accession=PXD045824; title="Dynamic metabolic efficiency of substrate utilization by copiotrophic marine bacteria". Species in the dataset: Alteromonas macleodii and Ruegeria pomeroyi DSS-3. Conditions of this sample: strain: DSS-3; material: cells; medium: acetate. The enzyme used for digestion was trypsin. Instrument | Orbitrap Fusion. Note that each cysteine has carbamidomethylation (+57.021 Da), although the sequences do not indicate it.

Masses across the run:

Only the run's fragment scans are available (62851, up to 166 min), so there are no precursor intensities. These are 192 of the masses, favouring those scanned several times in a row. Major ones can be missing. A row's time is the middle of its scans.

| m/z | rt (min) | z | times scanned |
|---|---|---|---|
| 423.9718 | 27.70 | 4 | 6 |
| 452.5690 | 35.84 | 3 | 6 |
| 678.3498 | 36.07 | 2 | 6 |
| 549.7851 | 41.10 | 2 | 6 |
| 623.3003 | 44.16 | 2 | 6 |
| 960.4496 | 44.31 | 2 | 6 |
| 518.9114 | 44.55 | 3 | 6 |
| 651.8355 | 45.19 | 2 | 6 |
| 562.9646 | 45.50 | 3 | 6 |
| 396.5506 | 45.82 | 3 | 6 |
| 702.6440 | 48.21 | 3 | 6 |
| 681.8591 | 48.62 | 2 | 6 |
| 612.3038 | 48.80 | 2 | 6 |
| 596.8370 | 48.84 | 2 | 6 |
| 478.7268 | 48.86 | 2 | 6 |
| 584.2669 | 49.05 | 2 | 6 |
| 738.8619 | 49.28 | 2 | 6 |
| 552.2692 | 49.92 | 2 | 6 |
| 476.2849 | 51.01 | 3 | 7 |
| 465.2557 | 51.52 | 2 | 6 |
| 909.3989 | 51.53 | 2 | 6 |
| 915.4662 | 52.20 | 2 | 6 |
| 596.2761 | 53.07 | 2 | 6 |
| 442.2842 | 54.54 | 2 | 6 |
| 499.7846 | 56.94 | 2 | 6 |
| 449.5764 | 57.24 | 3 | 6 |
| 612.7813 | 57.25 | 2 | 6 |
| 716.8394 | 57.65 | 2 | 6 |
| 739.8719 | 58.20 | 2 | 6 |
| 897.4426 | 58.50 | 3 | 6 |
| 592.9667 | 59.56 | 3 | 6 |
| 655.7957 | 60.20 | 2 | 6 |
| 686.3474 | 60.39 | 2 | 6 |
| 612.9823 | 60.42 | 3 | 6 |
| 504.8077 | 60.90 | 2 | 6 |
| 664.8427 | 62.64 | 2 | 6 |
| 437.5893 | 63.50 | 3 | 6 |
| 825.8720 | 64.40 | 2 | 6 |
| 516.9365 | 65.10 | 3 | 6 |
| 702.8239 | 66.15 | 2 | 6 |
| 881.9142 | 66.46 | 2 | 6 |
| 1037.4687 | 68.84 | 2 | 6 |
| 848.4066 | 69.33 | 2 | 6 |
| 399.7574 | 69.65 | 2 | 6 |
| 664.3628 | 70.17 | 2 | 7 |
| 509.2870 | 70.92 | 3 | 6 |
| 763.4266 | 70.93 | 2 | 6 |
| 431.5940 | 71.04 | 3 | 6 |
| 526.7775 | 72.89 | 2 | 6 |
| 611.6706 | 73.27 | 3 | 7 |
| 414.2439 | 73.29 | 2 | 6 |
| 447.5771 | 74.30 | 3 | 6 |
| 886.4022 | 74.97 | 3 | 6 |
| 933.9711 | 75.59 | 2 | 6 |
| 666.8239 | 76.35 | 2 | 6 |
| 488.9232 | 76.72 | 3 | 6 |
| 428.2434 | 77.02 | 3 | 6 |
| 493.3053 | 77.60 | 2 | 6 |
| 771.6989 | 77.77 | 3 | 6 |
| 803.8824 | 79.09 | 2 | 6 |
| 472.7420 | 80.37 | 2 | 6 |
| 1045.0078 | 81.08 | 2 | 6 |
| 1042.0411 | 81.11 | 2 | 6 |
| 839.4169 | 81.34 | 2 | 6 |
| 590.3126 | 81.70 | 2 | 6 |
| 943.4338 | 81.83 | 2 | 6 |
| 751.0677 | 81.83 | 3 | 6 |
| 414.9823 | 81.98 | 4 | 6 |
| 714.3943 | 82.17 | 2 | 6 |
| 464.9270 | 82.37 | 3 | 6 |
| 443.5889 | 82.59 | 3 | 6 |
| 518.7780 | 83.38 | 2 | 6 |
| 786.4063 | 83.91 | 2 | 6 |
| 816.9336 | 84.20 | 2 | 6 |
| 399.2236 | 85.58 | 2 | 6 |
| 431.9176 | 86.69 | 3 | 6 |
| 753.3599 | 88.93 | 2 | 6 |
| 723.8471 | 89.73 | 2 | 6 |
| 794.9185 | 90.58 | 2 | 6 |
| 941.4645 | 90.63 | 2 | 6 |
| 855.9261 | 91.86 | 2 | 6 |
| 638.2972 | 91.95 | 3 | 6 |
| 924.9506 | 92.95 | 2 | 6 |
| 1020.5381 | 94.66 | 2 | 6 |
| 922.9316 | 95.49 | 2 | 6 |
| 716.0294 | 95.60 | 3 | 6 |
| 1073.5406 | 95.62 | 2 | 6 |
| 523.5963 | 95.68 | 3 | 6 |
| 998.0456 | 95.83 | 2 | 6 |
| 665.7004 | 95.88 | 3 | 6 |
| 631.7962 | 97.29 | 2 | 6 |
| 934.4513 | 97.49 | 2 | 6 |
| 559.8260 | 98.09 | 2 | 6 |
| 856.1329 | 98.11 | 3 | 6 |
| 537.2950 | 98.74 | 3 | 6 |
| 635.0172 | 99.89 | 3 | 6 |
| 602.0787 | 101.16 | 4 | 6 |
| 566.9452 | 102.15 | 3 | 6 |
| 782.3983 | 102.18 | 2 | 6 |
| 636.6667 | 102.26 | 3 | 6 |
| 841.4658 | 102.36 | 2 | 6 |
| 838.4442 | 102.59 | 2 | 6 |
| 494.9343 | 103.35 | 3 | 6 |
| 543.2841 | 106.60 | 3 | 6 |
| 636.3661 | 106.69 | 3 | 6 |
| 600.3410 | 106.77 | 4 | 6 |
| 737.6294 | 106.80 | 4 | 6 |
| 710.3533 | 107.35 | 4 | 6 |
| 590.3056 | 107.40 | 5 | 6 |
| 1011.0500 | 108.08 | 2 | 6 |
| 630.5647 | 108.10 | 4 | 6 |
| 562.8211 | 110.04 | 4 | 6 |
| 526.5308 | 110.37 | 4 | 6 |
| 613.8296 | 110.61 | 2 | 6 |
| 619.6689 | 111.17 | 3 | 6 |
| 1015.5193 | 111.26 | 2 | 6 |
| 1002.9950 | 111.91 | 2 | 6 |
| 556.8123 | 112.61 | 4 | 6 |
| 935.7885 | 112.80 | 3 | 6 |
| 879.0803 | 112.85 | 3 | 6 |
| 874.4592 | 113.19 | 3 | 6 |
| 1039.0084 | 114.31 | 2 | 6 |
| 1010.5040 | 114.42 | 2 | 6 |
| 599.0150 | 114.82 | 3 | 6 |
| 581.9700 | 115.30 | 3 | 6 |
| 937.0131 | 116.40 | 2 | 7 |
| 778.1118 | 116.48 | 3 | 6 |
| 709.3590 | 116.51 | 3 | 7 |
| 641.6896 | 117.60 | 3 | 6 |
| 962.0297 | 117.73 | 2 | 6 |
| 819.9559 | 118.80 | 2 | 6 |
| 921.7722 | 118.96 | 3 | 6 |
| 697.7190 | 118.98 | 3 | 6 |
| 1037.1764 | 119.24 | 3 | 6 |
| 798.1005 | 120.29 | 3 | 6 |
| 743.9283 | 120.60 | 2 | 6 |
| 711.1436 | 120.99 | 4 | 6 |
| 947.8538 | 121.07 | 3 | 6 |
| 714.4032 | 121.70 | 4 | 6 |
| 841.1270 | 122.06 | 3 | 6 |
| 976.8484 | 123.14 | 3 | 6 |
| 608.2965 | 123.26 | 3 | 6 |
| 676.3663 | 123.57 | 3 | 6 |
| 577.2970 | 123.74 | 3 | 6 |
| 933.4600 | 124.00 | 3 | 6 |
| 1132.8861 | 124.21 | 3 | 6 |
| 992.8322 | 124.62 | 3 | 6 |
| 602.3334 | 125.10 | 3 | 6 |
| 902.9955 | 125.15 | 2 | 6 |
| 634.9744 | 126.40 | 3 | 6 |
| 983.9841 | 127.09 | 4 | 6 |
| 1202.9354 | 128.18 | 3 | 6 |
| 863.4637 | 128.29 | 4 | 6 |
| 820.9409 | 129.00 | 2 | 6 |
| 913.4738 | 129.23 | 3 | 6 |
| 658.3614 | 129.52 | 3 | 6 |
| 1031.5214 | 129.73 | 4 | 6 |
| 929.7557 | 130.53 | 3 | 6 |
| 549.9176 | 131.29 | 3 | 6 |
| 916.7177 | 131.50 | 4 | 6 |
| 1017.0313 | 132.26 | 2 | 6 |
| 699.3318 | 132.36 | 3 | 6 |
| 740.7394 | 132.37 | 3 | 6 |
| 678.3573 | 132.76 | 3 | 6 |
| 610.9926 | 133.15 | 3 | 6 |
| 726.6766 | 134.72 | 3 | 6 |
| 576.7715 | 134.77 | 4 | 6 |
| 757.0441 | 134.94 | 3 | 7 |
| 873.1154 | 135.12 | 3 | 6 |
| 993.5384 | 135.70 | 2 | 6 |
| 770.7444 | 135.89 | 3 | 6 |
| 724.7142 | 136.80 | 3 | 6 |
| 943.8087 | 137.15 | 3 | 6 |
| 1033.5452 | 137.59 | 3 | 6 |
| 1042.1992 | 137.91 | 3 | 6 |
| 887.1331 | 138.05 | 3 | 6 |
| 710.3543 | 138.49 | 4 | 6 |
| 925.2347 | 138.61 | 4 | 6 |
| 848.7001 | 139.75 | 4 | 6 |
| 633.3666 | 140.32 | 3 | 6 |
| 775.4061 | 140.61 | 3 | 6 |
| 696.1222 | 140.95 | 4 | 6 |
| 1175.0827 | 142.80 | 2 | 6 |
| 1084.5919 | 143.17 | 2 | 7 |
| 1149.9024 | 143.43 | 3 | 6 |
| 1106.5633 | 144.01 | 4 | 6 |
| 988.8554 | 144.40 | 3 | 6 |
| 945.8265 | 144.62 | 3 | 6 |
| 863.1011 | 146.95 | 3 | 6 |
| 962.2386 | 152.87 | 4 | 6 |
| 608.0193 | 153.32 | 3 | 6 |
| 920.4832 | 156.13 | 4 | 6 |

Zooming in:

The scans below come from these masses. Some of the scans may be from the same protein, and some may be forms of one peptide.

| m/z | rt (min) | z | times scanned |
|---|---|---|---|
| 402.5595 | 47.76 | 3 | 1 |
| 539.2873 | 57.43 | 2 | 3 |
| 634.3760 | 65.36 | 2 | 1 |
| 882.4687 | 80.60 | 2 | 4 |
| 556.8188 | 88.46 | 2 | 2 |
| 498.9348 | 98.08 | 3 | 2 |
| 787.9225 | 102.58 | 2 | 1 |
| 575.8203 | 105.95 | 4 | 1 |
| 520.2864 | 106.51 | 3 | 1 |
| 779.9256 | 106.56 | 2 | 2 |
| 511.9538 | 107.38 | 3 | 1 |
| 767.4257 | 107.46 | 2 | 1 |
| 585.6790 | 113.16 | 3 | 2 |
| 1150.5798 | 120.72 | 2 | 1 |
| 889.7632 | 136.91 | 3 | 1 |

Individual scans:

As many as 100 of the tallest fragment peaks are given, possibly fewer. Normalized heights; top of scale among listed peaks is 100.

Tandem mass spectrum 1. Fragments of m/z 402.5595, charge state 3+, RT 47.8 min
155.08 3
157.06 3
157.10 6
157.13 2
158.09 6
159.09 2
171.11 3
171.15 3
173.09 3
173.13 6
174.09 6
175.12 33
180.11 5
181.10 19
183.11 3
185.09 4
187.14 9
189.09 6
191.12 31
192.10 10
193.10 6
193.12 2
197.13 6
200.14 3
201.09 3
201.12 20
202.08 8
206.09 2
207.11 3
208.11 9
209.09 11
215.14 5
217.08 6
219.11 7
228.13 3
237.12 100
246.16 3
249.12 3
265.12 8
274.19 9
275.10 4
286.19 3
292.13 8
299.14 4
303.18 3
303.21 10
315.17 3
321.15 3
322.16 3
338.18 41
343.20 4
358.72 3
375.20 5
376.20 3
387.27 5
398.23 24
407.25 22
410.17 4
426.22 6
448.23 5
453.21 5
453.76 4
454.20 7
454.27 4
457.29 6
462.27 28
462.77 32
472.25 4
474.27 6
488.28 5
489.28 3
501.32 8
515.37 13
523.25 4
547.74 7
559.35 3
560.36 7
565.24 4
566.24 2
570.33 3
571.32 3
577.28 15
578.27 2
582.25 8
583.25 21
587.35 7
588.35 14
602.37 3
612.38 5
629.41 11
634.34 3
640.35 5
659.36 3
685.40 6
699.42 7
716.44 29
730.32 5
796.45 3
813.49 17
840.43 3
Peptide call: TYQPSNLVRK (99%)
Protein: Large ribosomal subunit protein bL34 (rpmH, Q5LW05)
Fragment annotation: 237.12 -> a2; 265.12 -> b2; 286.19 -> y2-NH3; 299.14 -> int. PSN; 303.21 -> y2; 315.17 -> int. SNL; 358.72 -> y6++; 407.25 -> y7++; 462.27 -> y8-H2O++; 462.77 -> y8-NH3++; 515.37 -> y4; 612.38 -> y5-NH3; 629.41 -> y5; 699.42 -> y6-NH3; 716.44 -> y6; 813.49 -> y7

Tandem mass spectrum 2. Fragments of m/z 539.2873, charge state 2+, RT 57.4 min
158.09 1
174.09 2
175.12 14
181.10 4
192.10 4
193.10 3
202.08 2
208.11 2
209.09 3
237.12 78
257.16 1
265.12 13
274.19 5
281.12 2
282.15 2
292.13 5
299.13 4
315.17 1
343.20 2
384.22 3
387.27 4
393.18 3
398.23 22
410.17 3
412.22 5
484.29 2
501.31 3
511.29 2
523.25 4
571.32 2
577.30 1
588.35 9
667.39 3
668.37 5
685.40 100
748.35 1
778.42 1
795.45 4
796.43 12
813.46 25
Relative to scan 1, this peptide measures about 128.10 Da lighter. Shared peaks include that scan's b2. Moved by the same mass: scan 1's y2 to 175.12 (y1 here), y4 to 387.27 (y3 here), y5 to 501.31 (y4 here), y6 to 588.35 (y5 here), y7 to 685.40 (y6 here).
Peptide call: TYQPSNLVR (99%)
Protein: Large ribosomal subunit protein bL34 (rpmH, Q5LW05)
Fragment annotation: 158.09 -> y1-NH3; 175.12 -> y1; 202.08 -> int. SN; 237.12 -> a2; 257.16 -> y2-NH3; 265.12 -> b2; 274.19 -> y2; 281.12 -> int. PSN-H2O; 292.13 -> int. YQ; 299.13 -> int. PSN; 315.17 -> int. SNL; 343.20 -> y6++; 387.27 -> y3; 393.18 -> b3; 398.23 -> y7-H2O++; 412.22 -> int. PSNL; 484.29 -> y4-NH3; 501.31 -> y4; 511.29 -> int. PSNLV; 571.32 -> y5-NH3; 588.35 -> y5; 667.39 -> y6-H2O; 668.37 -> y6-NH3; 685.40 -> y6; 795.45 -> y7-H2O; 796.43 -> y7-NH3; 813.46 -> y7

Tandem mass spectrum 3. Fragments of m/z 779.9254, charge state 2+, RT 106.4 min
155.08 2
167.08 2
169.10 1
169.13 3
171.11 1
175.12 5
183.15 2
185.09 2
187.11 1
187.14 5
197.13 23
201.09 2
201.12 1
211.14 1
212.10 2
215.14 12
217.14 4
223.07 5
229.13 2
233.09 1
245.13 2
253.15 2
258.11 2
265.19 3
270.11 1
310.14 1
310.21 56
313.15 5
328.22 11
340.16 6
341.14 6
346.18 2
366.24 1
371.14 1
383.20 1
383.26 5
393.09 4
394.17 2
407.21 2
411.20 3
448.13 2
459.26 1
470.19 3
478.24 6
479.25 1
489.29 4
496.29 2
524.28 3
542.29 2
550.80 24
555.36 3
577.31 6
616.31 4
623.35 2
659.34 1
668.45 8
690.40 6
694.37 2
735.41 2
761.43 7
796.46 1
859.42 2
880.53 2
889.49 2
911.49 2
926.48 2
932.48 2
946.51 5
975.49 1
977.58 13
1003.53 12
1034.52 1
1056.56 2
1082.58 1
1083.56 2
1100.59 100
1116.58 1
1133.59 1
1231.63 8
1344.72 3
Peptide call: ITLMPGGQALVATMR (99%)
Protein: Phosphoserine phosphatase (serB-2, Q5LN59)
Fragment annotation: 155.08 -> int. PG; 171.11 -> int. VA; 175.12 -> y1; 187.14 -> a2; 197.13 -> b2-H2O; 212.10 -> int. PGG; 215.14 -> b2; 217.14 -> int. LM-CO; 233.09 -> int. TM; 245.13 -> int. LM; 310.21 -> b3-H2O; 328.22 -> b3; 340.16 -> int. PGGQ; 346.18 -> int. TLM; 407.21 -> y3; 411.20 -> int. PGGQA; 459.26 -> b4; 478.24 -> y4; 524.28 -> int. PGGQAL; 542.29 -> y11-NH3++; 550.80 -> y11++; 577.31 -> y5; 616.31 -> y12++; 690.40 -> y6; 761.43 -> y7; 889.49 -> y8; 946.51 -> y9; 1003.53 -> y10; 1082.58 -> y11-H2O; 1083.56 -> y11-NH3; 1100.59 -> y11; 1231.63 -> y12; 1344.72 -> y13

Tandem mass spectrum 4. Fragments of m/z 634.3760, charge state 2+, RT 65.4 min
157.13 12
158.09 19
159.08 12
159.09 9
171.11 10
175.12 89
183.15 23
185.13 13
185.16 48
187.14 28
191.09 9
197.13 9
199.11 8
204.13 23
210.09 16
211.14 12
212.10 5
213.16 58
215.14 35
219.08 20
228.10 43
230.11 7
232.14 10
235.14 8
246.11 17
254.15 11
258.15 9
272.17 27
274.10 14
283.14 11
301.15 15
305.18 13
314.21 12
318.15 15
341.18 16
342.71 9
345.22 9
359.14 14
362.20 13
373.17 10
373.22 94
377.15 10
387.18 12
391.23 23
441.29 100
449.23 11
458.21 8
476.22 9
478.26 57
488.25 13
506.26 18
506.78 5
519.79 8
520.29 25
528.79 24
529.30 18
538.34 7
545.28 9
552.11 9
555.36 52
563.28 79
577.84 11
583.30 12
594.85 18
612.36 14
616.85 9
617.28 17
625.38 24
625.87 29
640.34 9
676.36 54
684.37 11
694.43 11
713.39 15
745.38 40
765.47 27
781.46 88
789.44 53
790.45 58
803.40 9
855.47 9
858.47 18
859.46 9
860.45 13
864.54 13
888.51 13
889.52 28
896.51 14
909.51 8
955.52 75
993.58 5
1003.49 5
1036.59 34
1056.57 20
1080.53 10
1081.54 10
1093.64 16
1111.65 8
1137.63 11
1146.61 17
Peptide call: LTGDVARPILGR (99%)
Protein: Phosphoserine phosphatase (serB-2, Q5LN59)
Fragment annotation: 158.09 -> y1-NH3; 175.12 -> y1; 187.14 -> a2; 197.13 -> b2-H2O; 215.14 -> b2; 232.14 -> y2; 254.15 -> b3-H2O; 274.10 -> int. TGD; 345.22 -> y3; 373.17 -> int. TGDV; 387.18 -> b4; 441.29 -> y8++; 538.34 -> y5-NH3; 555.36 -> y5; 577.84 -> y11++; 625.38 -> precursor-H2O++; 625.87 -> precursor-NH3++; 694.43 -> y6-NH3; 713.39 -> b7; 765.47 -> y7-NH3; 864.54 -> y8-NH3; 1036.59 -> y10-NH3; 1093.64 -> b11; 1137.63 -> y11-NH3
Probable second peptide in the scan: GTSMVIIGGSGTGK, 2+, precursor 632.83. Ions: 159.08 -> b2; 204.13 -> y2; 246.11 -> b3; 305.18 -> y3; 362.20 -> y4; 377.15 -> b4; 449.23 -> y5; 506.26 -> y6; 563.28 -> y7; 676.36 -> y8; 789.44 -> y9

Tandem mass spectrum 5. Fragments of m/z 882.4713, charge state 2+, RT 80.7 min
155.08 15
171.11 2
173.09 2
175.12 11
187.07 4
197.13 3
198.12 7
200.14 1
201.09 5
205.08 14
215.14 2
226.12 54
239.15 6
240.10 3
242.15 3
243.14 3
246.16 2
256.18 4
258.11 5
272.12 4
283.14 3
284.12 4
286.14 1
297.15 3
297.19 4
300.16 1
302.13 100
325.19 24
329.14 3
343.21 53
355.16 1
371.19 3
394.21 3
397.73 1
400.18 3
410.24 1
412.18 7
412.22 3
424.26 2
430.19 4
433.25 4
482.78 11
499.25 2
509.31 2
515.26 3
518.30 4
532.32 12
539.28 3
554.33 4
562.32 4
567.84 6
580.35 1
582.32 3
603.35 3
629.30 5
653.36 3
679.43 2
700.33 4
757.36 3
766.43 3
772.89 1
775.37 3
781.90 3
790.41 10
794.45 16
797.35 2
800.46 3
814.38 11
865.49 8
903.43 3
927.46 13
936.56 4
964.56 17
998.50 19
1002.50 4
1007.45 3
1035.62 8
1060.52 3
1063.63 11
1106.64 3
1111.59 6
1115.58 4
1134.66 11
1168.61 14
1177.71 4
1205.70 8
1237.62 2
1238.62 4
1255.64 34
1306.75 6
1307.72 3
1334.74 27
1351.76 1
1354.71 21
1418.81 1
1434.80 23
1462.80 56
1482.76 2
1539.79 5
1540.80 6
Peptide call: LAPQVSGLALNANGDPAR (99%)
Protein: Molybdenum cofactor guanylyltransferase (mobA, Q5LX91)
Fragment annotation: 175.12 -> y1; 242.15 -> int. GLA; 246.16 -> y2; 284.12 -> int. DPA; 297.15 -> int. APQ; 325.19 -> int. PQV; 343.21 -> y3; 410.24 -> b4; 509.31 -> b5; 515.26 -> y5; 582.32 -> int. PQVSGL; 629.30 -> y6; 653.36 -> b7; 766.43 -> b8; 781.90 -> y16-NH3++; 790.41 -> y16++; 797.35 -> y8-NH3; 814.38 -> y8; 927.46 -> y9; 998.50 -> y10; 1111.59 -> y11; 1168.61 -> y12; 1237.62 -> y13-H2O; 1238.62 -> y13-NH3; 1255.64 -> y13; 1354.71 -> y14; 1482.76 -> y15
Probable second peptide in the scan: VRPGVAVDAVVAAEQPGE, 2+, precursor 882.47. Ions: 205.08 -> y2; 256.18 -> b2; 302.13 -> y3; 430.19 -> y4; 580.35 -> b6; 679.43 -> b7; 794.45 -> b8; 865.49 -> b9; 964.56 -> b10; 1063.63 -> b11; 1134.66 -> b12; 1205.70 -> b13; 1334.74 -> b14; 1462.80 -> b15

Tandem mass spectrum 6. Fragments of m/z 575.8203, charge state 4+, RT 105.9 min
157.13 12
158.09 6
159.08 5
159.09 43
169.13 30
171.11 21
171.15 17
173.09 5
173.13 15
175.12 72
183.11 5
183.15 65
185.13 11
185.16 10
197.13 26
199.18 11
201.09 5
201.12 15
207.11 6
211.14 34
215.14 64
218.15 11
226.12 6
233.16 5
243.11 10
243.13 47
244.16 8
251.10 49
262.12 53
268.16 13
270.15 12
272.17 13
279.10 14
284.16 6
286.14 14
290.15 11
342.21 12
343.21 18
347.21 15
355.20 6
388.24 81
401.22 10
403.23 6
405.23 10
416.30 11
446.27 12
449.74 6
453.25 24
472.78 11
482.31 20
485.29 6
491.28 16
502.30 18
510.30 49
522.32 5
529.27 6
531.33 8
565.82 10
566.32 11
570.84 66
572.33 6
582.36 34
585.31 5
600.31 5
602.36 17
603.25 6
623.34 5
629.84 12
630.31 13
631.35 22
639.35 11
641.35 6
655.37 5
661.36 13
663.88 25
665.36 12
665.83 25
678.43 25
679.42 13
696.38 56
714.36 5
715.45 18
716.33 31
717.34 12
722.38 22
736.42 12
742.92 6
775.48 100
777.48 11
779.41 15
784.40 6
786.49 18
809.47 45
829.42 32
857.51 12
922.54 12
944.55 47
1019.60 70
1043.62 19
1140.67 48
Peptide call: MGGGDKGLLPLGGQPLLGHVIDR (99%)
Protein: Molybdenum cofactor guanylyltransferase (mobA, Q5LX91)
Fragment annotation: 158.09 -> y1-NH3; 175.12 -> y1; 243.11 -> int. GGQ; 268.16 -> int. PLG; 290.15 -> y2; 403.23 -> y3; 405.23 -> y7++; 453.25 -> int. PLGGQ; 491.28 -> y14+++; 502.30 -> y4; 510.30 -> y9++; 565.82 -> y10-NH3++; 566.32 -> y10-NH3++ iso1; 603.25 -> b7; 631.35 -> y12++; 639.35 -> y5; 696.38 -> y6; 716.33 -> b8; 736.42 -> y14++; 809.47 -> y7; 829.42 -> b9; 922.54 -> y8; 1019.60 -> y9
Probable second peptide in the scan: LEASWPVSAALADKLR, 3+, precursor 576.32. Ions: 243.13 -> b2; 416.30 -> y3; 531.33 -> y4; 602.36 -> y5; 715.45 -> y6; 786.49 -> y7; 857.51 -> y8; 944.55 -> y9; 1043.62 -> y10; 1140.67 -> y11

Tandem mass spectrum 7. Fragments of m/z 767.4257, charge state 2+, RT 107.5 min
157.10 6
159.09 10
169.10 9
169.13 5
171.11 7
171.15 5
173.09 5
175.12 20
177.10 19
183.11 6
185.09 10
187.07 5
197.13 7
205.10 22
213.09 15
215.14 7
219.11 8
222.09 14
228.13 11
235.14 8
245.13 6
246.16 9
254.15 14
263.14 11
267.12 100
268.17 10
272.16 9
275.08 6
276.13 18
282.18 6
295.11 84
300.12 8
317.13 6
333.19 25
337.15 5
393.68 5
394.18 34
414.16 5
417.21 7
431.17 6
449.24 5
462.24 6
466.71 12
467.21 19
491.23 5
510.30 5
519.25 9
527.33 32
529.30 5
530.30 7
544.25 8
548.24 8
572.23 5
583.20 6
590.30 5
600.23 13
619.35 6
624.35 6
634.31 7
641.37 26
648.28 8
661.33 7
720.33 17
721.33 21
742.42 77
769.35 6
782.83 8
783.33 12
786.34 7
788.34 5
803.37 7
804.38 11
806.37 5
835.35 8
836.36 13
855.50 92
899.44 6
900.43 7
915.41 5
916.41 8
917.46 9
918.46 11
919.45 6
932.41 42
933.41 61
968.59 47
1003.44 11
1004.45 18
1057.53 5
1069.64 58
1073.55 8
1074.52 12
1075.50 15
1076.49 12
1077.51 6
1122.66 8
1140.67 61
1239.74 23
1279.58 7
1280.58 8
Peptide call: MYVATLLTNPAIAR (99%)
Protein: Phosphoserine phosphatase (serB-2, Q5LN59)
Fragment annotation: 169.10 -> int. PA; 171.11 -> int. VA; 173.09 -> int. AT; 175.12 -> y1; 197.13 -> int. TL-H2O; 215.14 -> int. TL; 235.14 -> int. YV-CO; 246.16 -> y2; 254.15 -> int. VAT-H2O; 263.14 -> int. YV; 267.12 -> a2; 272.16 -> int. VAT; 282.18 -> int. PAI; 295.11 -> b2; 394.18 -> b3; 510.30 -> y5-NH3; 527.33 -> y5; 624.35 -> y6-NH3; 641.37 -> y6; 742.42 -> y7; 855.50 -> y8; 968.59 -> y9; 1069.64 -> y10; 1122.66 -> y11-H2O; 1140.67 -> y11; 1239.74 -> y12

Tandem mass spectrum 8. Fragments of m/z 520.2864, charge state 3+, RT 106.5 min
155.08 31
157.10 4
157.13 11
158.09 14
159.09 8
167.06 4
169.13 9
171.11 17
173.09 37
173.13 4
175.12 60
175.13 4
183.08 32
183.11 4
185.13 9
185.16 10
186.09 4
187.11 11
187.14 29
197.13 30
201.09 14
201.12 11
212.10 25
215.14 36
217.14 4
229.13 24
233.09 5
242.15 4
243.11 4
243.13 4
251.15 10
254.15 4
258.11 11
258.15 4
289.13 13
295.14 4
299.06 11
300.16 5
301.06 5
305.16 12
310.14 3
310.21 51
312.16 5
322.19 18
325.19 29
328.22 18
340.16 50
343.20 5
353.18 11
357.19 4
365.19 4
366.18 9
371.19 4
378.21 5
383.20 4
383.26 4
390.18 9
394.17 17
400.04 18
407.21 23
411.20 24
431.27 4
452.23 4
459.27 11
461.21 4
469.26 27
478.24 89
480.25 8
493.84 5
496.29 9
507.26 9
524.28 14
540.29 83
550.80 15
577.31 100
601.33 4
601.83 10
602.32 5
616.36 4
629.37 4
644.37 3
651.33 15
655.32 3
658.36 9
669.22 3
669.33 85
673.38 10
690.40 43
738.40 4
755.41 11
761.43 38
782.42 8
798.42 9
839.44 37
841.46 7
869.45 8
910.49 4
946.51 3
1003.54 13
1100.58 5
The same neutral mass as scan 3, at another charge and at about the same time. The peaks in common include that scan's y4, y5, y6, y7, y9, y10, y11 and y11++.
Peptide call: ITLMPGGQALVATMR (99%)
Protein: Phosphoserine phosphatase (serB-2, Q5LN59)
Fragment annotation: 158.09 -> y1-NH3; 175.12 -> y1; 187.14 -> a2; 197.13 -> b2-H2O; 212.10 -> int. PGG; 215.14 -> b2; 243.11 -> int. GGQ; 289.13 -> y2-NH3; 310.21 -> b3-H2O; 328.22 -> b3; 340.16 -> int. PGGQ; 390.18 -> y3-NH3; 407.21 -> y3; 411.20 -> int. PGGQA; 431.27 -> a4; 459.27 -> b4; 461.21 -> y4-NH3; 478.24 -> y4; 524.28 -> int. PGGQAL; 550.80 -> y11++; 577.31 -> y5; 690.40 -> y6; 761.43 -> y7; 798.42 -> b8; 841.46 -> a9; 869.45 -> b9; 946.51 -> y9; 1003.54 -> y10; 1100.58 -> y11
Probable second peptide in the scan: EAGLEAFFR, 2+, precursor 520.26. Ions: 201.09 -> b2; 258.11 -> b3; 322.19 -> y2; 469.26 -> y3; 540.29 -> y4; 669.33 -> y5; 782.42 -> y6; 839.44 -> y7

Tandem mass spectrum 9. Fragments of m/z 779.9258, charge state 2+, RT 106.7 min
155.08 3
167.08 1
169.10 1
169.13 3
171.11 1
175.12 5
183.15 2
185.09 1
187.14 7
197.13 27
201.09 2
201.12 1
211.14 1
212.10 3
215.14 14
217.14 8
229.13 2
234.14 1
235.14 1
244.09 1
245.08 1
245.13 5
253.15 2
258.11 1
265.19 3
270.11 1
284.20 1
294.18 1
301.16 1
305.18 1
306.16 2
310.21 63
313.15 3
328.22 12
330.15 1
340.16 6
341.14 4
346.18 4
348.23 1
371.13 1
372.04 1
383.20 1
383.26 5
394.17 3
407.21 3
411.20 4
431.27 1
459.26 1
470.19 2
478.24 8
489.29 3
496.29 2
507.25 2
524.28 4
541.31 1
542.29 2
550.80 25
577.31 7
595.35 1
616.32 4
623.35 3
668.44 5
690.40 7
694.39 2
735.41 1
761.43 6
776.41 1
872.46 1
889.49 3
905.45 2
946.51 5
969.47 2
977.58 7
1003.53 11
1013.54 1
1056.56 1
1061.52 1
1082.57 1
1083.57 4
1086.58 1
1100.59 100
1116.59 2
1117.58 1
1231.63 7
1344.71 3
The same neutral mass as scan 8, at another charge and at about the same time. The peaks in common include that scan's y4, y5, y6, y7, y9, y10, y11 and y11++.
Peptide call: ITLMPGGQALVATMR (99%)
Protein: Phosphoserine phosphatase (serB-2, Q5LN59)
Fragment annotation: 155.08 -> int. PG; 171.11 -> int. VA; 175.12 -> y1; 187.14 -> a2; 197.13 -> b2-H2O; 212.10 -> int. PGG; 215.14 -> b2; 217.14 -> int. LM-CO; 245.13 -> int. LM; 284.20 -> int. ALV; 306.16 -> y2; 310.21 -> b3-H2O; 328.22 -> b3; 340.16 -> int. PGGQ; 346.18 -> int. TLM; 407.21 -> y3; 411.20 -> int. PGGQA; 431.27 -> a4; 459.26 -> b4; 478.24 -> y4; 524.28 -> int. PGGQAL; 550.80 -> y11++; 577.31 -> y5; 616.32 -> y12++; 690.40 -> y6; 761.43 -> y7; 872.46 -> y8-NH3; 889.49 -> y8; 946.51 -> y9; 1003.53 -> y10; 1082.57 -> y11-H2O; 1083.57 -> y11-NH3; 1100.59 -> y11; 1231.63 -> y12; 1344.71 -> y13

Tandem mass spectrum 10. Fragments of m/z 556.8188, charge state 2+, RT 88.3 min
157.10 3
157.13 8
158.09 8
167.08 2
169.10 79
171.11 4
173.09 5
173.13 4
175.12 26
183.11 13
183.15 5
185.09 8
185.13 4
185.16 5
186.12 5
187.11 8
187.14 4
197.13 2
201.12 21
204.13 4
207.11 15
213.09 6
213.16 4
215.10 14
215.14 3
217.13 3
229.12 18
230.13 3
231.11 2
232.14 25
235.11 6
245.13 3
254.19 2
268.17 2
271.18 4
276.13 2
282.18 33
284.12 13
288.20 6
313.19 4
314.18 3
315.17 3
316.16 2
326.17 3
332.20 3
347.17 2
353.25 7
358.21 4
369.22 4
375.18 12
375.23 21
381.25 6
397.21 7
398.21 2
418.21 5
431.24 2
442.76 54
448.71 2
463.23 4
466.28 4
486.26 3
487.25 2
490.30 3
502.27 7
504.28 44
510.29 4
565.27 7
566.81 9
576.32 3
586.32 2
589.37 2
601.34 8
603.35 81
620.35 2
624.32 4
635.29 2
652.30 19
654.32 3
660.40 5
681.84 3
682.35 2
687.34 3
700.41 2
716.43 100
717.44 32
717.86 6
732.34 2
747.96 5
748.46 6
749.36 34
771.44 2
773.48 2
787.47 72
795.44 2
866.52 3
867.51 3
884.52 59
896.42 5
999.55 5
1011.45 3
Peptide call: LDPALVESLR (99%)
Protein: Phosphoserine phosphatase (serB-2, Q5LN59)
Fragment annotation: 157.13 -> int. AL-CO; 158.09 -> y1-NH3; 169.10 -> int. PA; 175.12 -> y1; 185.09 -> int. DP-CO; 185.13 -> int. AL; 185.16 -> int. LV-CO; 201.12 -> a2; 213.09 -> int. DP; 213.16 -> int. LV; 229.12 -> b2; 271.18 -> y2-NH3; 282.18 -> int. PAL; 284.12 -> int. DPA; 288.20 -> y2; 326.17 -> b3; 358.21 -> y3-NH3; 375.23 -> y3; 381.25 -> int. PALV; 397.21 -> b4; 442.76 -> y8++; 486.26 -> y4-H2O; 487.25 -> y4-NH3; 504.28 -> y4; 510.29 -> b5; 586.32 -> y5-NH3; 603.35 -> y5; 716.43 -> y6; 787.47 -> y7; 884.52 -> y8; 999.55 -> y9
Probable second peptide in the scan: VDFPSFADGR, 2+, precursor 555.76. Ions: 215.10 -> b2; 232.14 -> y2; 347.17 -> y3; 418.21 -> y4; 565.27 -> y5; 652.30 -> y6; 749.36 -> y7; 896.42 -> y8; 1011.45 -> y9

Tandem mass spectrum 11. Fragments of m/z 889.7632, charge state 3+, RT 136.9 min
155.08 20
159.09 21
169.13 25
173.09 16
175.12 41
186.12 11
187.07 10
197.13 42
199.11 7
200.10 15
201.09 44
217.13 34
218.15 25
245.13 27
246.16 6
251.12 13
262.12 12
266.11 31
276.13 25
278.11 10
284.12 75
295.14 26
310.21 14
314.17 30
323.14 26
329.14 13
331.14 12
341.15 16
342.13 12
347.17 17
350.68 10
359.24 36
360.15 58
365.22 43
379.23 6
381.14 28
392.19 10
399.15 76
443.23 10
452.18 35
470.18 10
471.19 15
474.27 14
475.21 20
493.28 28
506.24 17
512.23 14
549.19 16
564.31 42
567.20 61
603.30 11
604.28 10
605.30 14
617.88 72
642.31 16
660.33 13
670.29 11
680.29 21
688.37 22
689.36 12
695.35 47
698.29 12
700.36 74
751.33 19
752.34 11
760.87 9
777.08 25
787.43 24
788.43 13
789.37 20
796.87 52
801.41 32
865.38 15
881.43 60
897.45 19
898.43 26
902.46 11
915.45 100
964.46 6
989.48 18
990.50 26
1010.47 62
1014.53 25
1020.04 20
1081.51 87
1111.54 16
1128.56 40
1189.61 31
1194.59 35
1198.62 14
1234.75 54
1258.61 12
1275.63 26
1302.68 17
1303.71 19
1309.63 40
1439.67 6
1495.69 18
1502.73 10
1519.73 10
Peptide call: EALFQAEPFDPFFNVNTPEDLAR (99%)
Protein: Molybdenum cofactor guanylyltransferase (mobA, Q5LX91)
Fragment annotation: 173.09 -> a2; 175.12 -> y1; 201.09 -> b2; 246.16 -> y2; 314.17 -> b3; 329.14 -> int. QAE; 342.13 -> int. PED; 347.17 -> int. FQA; 350.68 -> y6++; 359.24 -> y3; 360.15 -> int. PFD; 392.19 -> int. PFF; 443.23 -> b4-H2O; 474.27 -> y4; 506.24 -> int. PFFN; 603.30 -> y5; 604.28 -> int. PFDPF; 605.30 -> int. PFFNV; 642.31 -> b6-H2O; 660.33 -> b6; 700.36 -> y6; 789.37 -> b7; 801.41 -> y7; 897.45 -> y8-H2O; 898.43 -> y8-NH3; 915.45 -> y8; 1014.53 -> y9; 1111.54 -> y10-NH3; 1128.56 -> y10; 1258.61 -> y11-NH3; 1275.63 -> y11; 1502.73 -> y13-NH3

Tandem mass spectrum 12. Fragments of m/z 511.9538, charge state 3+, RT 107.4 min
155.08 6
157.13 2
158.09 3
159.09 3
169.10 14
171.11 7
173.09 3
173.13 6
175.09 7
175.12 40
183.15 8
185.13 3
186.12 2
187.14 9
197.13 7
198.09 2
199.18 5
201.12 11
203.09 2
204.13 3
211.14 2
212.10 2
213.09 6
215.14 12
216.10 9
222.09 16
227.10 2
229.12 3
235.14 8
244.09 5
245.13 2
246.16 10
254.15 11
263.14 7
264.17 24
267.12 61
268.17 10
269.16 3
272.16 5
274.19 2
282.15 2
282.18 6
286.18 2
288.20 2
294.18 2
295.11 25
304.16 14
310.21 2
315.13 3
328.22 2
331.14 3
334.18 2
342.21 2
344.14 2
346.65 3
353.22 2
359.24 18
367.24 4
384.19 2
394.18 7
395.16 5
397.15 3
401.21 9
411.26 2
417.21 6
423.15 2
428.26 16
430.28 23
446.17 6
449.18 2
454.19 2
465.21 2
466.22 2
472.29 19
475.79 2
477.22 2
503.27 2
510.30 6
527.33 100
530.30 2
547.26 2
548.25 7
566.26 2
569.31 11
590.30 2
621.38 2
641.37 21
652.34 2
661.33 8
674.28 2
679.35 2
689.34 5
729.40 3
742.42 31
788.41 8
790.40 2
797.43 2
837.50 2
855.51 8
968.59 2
Same neutral mass as scan 7, at another charge and at about the same time. The peaks in common include scan 7's b2, b3, y1, y2, y5, y6, y7 and y9.
Peptide call: MYVATLLTNPAIAR (99%)
Protein: Phosphoserine phosphatase (serB-2, Q5LN59)
Fragment annotation: 155.08 -> int. AT-H2O; 157.13 -> int. AI-CO; 158.09 -> y1-NH3; 169.10 -> int. PA; 171.11 -> int. VA; 173.09 -> int. AT; 175.12 -> y1; 185.13 -> int. AI; 187.14 -> int. TL-CO; 197.13 -> int. TL-H2O; 198.09 -> int. TN-H2O; 212.10 -> int. NP; 215.14 -> int. TL; 216.10 -> int. TN; 235.14 -> int. YV-CO; 246.16 -> y2; 254.15 -> int. VAT-H2O; 263.14 -> int. YV; 264.17 -> y5++; 267.12 -> a2; 268.17 -> int. ATL-H2O; 272.16 -> int. VAT; 282.18 -> int. PAI; 286.18 -> int. ATL; 295.11 -> b2; 310.21 -> int. TLL-H2O; 328.22 -> int. TLL; 334.18 -> int. YVA; 342.21 -> y3-NH3; 353.22 -> int. PAIA; 359.24 -> y3; 384.19 -> int. TNPA; 394.18 -> b3; 430.28 -> y4; 465.21 -> b4; 475.79 -> y9-H2O++; 510.30 -> y5-NH3; 527.33 -> y5; 548.25 -> b5-H2O; 566.26 -> b5; 641.37 -> y6; 661.33 -> b6-H2O; 679.35 -> b6; 742.42 -> y7; 837.50 -> y8-H2O; 968.59 -> y9

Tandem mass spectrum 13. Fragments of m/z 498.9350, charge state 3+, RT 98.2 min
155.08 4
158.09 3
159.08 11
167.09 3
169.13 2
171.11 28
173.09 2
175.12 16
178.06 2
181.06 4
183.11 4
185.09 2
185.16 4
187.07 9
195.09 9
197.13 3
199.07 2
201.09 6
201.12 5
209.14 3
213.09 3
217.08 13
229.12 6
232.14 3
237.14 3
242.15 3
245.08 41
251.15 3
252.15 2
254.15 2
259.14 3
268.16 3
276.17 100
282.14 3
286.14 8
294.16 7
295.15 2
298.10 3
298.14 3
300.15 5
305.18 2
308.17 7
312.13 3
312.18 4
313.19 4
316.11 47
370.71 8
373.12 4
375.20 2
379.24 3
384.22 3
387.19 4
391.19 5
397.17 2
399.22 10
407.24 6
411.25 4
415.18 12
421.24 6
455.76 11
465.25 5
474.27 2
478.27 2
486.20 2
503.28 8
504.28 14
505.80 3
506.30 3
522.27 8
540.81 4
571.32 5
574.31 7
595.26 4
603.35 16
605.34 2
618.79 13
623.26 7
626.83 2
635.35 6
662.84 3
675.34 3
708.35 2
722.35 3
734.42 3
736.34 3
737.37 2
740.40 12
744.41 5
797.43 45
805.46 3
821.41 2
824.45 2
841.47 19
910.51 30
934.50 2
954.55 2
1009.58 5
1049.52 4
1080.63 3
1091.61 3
Peptide call: GLDEAVIGHVLDTR (99%)
Protein: Phosphoserine phosphatase (serB-2, Q5LN59)
Fragment annotation: 158.09 -> y1-NH3; 167.09 -> int. GH-CO; 171.11 -> b2; 173.09 -> int. EA-CO; 175.12 -> y1; 195.09 -> int. GH; 199.07 -> int. DT-H2O; 201.09 -> int. EA; 201.12 -> int. LD-CO; 209.14 -> int. HV-CO; 217.08 -> int. DT; 229.12 -> int. LD; 237.14 -> int. HV; 245.08 -> int. DE; 259.14 -> y2-NH3; 276.17 -> y2; 286.14 -> b3; 294.16 -> int. GHV; 298.10 -> int. DEA-H2O; 308.17 -> int. IGH; 316.11 -> int. DEA; 370.71 -> y6++; 387.19 -> a4; 391.19 -> y3; 397.17 -> b4-H2O; 399.22 -> y7++; 407.24 -> int. VIGH; 415.18 -> b4; 455.76 -> y8++; 465.25 -> int. HVLD; 504.28 -> y4; 540.81 -> y10++; 603.35 -> y5; 662.84 -> y12++; 740.40 -> y6; 797.43 -> y7; 910.51 -> y8; 1009.58 -> y9
Probable second peptide in the scan: GELDPDCIHLPGIYVHR, 4+, precursor 498.50. Ions: 187.07 -> b2; 300.15 -> b3; 312.18 -> y2; 411.25 -> y3; 574.31 -> y4; 744.41 -> y6; 841.47 -> y7; 954.55 -> y8; 1091.61 -> y9

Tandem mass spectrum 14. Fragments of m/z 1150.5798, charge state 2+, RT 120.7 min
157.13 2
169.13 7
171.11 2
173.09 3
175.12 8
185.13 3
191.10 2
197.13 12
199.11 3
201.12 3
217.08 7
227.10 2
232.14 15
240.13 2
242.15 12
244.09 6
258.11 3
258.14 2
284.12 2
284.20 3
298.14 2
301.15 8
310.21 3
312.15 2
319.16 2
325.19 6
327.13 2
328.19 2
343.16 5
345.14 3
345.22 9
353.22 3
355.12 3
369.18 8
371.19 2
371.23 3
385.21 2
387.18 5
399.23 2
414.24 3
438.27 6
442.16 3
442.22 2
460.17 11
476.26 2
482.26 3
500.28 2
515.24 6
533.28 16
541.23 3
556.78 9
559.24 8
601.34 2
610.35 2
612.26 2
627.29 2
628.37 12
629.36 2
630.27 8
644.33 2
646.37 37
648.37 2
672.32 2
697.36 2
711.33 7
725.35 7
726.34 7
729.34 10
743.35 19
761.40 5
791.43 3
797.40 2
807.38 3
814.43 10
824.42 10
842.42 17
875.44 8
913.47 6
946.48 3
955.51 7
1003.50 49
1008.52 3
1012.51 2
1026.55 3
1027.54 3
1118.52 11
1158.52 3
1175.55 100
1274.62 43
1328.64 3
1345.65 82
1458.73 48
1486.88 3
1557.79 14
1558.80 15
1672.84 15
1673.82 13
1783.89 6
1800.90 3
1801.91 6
Peptide call: LGLSEQDVIAVGDGANDLGMLGR (99%)
Protein: Phosphoserine phosphatase (serB-2, Q5LN59)
Fragment annotation: 157.13 -> int. IA-CO; 171.11 -> b2; 175.12 -> y1; 185.13 -> int. IA; 201.12 -> int. LS; 217.08 -> int. SE; 232.14 -> y2; 240.13 -> int. GLS-H2O; 244.09 -> int. QD; 258.11 -> int. EQ; 258.14 -> int. GLS; 284.20 -> b3; 327.13 -> int. SEQ-H2O; 343.16 -> int. QDV; 345.14 -> int. SEQ; 345.22 -> y3; 353.22 -> b4-H2O; 371.23 -> b4; 387.18 -> int. GLSE; 399.23 -> int. DVIA; 460.17 -> int. SEQD; 476.26 -> y4; 482.26 -> b5-H2O; 500.28 -> b5; 533.28 -> y5; 646.37 -> y6; 725.35 -> b7-H2O; 726.34 -> b7-NH3; 743.35 -> b7; 761.40 -> y7; 814.43 -> a8; 824.42 -> b8-H2O; 842.42 -> b8; 875.44 -> y8; 946.48 -> y9; 955.51 -> b9; 1003.50 -> y10; 1026.55 -> b10; 1118.52 -> y11; 1158.52 -> y12-NH3; 1175.55 -> y12; 1274.62 -> y13; 1328.64 -> y14-NH3; 1345.65 -> y14; 1458.73 -> y15; 1557.79 -> y16; 1558.80 -> y16 iso1; 1672.84 -> y17; 1800.90 -> y18

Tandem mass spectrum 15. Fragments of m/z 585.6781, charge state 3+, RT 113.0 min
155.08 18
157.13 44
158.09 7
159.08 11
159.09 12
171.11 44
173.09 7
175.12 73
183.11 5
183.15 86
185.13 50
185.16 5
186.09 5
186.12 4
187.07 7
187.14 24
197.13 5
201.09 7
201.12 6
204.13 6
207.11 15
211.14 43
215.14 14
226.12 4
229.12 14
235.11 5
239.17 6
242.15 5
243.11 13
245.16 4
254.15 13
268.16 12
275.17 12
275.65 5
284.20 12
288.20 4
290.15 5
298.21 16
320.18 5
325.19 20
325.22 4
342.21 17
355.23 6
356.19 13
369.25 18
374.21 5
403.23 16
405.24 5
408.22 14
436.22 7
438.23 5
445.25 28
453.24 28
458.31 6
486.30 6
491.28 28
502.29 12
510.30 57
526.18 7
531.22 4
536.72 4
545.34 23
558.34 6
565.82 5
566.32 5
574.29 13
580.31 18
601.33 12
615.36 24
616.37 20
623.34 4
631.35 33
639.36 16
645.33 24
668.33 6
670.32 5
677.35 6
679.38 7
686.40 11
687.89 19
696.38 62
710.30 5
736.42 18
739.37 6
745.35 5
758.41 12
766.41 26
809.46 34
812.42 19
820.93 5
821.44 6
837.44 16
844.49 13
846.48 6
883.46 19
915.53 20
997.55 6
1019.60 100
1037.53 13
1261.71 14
Relative to scan 6, the neutral mass is about 545.24 Da lighter. The peaks in common include that scan's y6, y7, y7++, y9, y9++, y12++, y14++ and y14+++.
Peptide call: GLLPLGGQPLLGHVIDR (99%)
Protein: Molybdenum cofactor guanylyltransferase (mobA, Q5LX91)
Fragment annotation: 158.09 -> y1-NH3; 171.11 -> b2; 175.12 -> y1; 243.11 -> int. GGQ; 268.16 -> int. PLG; 284.20 -> b3; 290.15 -> y2; 320.18 -> y5++; 325.19 -> int. PLGG; 356.19 -> int. LGGQ; 403.23 -> y3; 405.24 -> y7++; 453.24 -> int. PLGGQ; 491.28 -> y14+++; 502.29 -> y4; 510.30 -> y9++; 565.82 -> y10-NH3++; 566.32 -> y10-NH3++ iso1; 631.35 -> y12++; 639.36 -> y5; 679.38 -> y13-NH3++; 687.89 -> y13++; 696.38 -> y6; 736.42 -> y14++; 809.46 -> y7; 1019.60 -> y9; 1261.71 -> y12

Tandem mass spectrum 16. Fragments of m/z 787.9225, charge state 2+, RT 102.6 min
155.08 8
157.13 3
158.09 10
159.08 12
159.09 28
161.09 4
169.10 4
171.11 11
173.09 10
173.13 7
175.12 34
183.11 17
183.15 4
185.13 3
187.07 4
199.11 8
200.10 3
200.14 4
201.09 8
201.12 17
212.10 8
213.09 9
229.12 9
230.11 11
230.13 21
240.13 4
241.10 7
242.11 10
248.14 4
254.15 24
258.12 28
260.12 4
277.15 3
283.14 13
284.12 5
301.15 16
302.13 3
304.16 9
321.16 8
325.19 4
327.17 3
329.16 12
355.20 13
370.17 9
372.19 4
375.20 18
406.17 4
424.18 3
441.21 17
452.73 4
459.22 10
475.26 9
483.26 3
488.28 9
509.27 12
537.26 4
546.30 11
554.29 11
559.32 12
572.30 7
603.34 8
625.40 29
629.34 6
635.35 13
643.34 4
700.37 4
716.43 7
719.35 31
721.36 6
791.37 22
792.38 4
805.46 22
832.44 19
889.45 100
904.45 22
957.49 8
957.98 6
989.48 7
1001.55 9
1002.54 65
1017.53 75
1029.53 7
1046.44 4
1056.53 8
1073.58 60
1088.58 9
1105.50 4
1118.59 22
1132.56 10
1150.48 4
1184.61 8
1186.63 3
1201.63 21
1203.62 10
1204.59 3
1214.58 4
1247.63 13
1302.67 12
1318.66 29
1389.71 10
Peptide call: LSATQALGLCALAER with an M+1 precursor (90%)
Protein: CobG (SPO2864, Q5LPI4)
Fragment annotation: 158.09 -> y1-NH3; 173.13 -> a2; 175.12 -> y1; 183.11 -> b2-H2O; 201.12 -> b2; 242.11 -> int. SAT-H2O; 254.15 -> b3-H2O; 260.12 -> int. SAT; 283.14 -> int. ATQ-H2O; 301.15 -> int. ATQ; 304.16 -> y2; 355.20 -> b4-H2O; 372.19 -> int. ATQA; 375.20 -> y3; 483.26 -> b5-H2O; 488.28 -> y4; 554.29 -> b6-H2O; 559.32 -> y5; 572.30 -> b6; 643.34 -> y12-NH3++; 719.35 -> y6; 832.44 -> y7; 889.45 -> y8; 1002.54 -> y9; 1073.58 -> y10; 1184.61 -> y11-NH3; 1201.63 -> y11; 1302.67 -> y12
Probable second peptide in the scan: GTRPTYDLIDAASGEVIAEAGKK, 3+, precursor 788.08. Ions: 159.08 -> b2; 603.34 -> y6; 716.43 -> y7; 791.37 -> b7; 904.45 -> b8; 1017.53 -> b9; 1132.56 -> b10

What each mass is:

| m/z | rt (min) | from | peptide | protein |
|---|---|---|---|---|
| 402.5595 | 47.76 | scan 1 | TYQPSNLVRK | rpmH |
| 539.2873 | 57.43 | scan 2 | TYQPSNLVR | rpmH |
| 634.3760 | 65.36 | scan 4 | LTGDVARPILGR | serB-2 |
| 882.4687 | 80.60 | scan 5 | LAPQVSGLALNANGDPAR | mobA |
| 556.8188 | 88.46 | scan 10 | LDPALVESLR | serB-2 |
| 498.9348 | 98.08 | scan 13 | GLDEAVIGHVLDTR | serB-2 |
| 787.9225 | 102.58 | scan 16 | LSATQALGLCALAER with an M+1 precursor | CobG (Q5LPI4) |
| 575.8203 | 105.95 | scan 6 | MGGGDKGLLPLGGQPLLGHVIDR | mobA |
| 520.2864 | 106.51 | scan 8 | ITLMPGGQALVATMR | serB-2 |
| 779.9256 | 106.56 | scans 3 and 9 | ITLMPGGQALVATMR | serB-2 |
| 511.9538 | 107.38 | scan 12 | MYVATLLTNPAIAR | serB-2 |
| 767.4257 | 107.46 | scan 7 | MYVATLLTNPAIAR | serB-2 |
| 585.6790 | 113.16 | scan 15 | GLLPLGGQPLLGHVIDR | mobA |
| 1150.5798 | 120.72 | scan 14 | LGLSEQDVIAVGDGANDLGMLGR | serB-2 |
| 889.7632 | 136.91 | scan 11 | EALFQAEPFDPFFNVNTPEDLAR | mobA |

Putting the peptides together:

- Scans 1 and 2: 2 peptides of Large ribosomal subunit protein bL34 (rpmH, Q5LW05). These scans cover residues 4-13 of its 44 residues.
- Scans 3, 4, 7, 8, 9, 10, 12, 13 and 14: 6 peptides of Phosphoserine phosphatase (serB-2, Q5LN59). These scans cover residues 11-34, 143-171, 212-223 and 237-259 of its 302 residues.
- Scans 5, 6, 11 and 15: 4 peptides of Molybdenum cofactor guanylyltransferase (mobA, Q5LX91). These scans cover residues 17-57 and 181-203 of its 211 residues.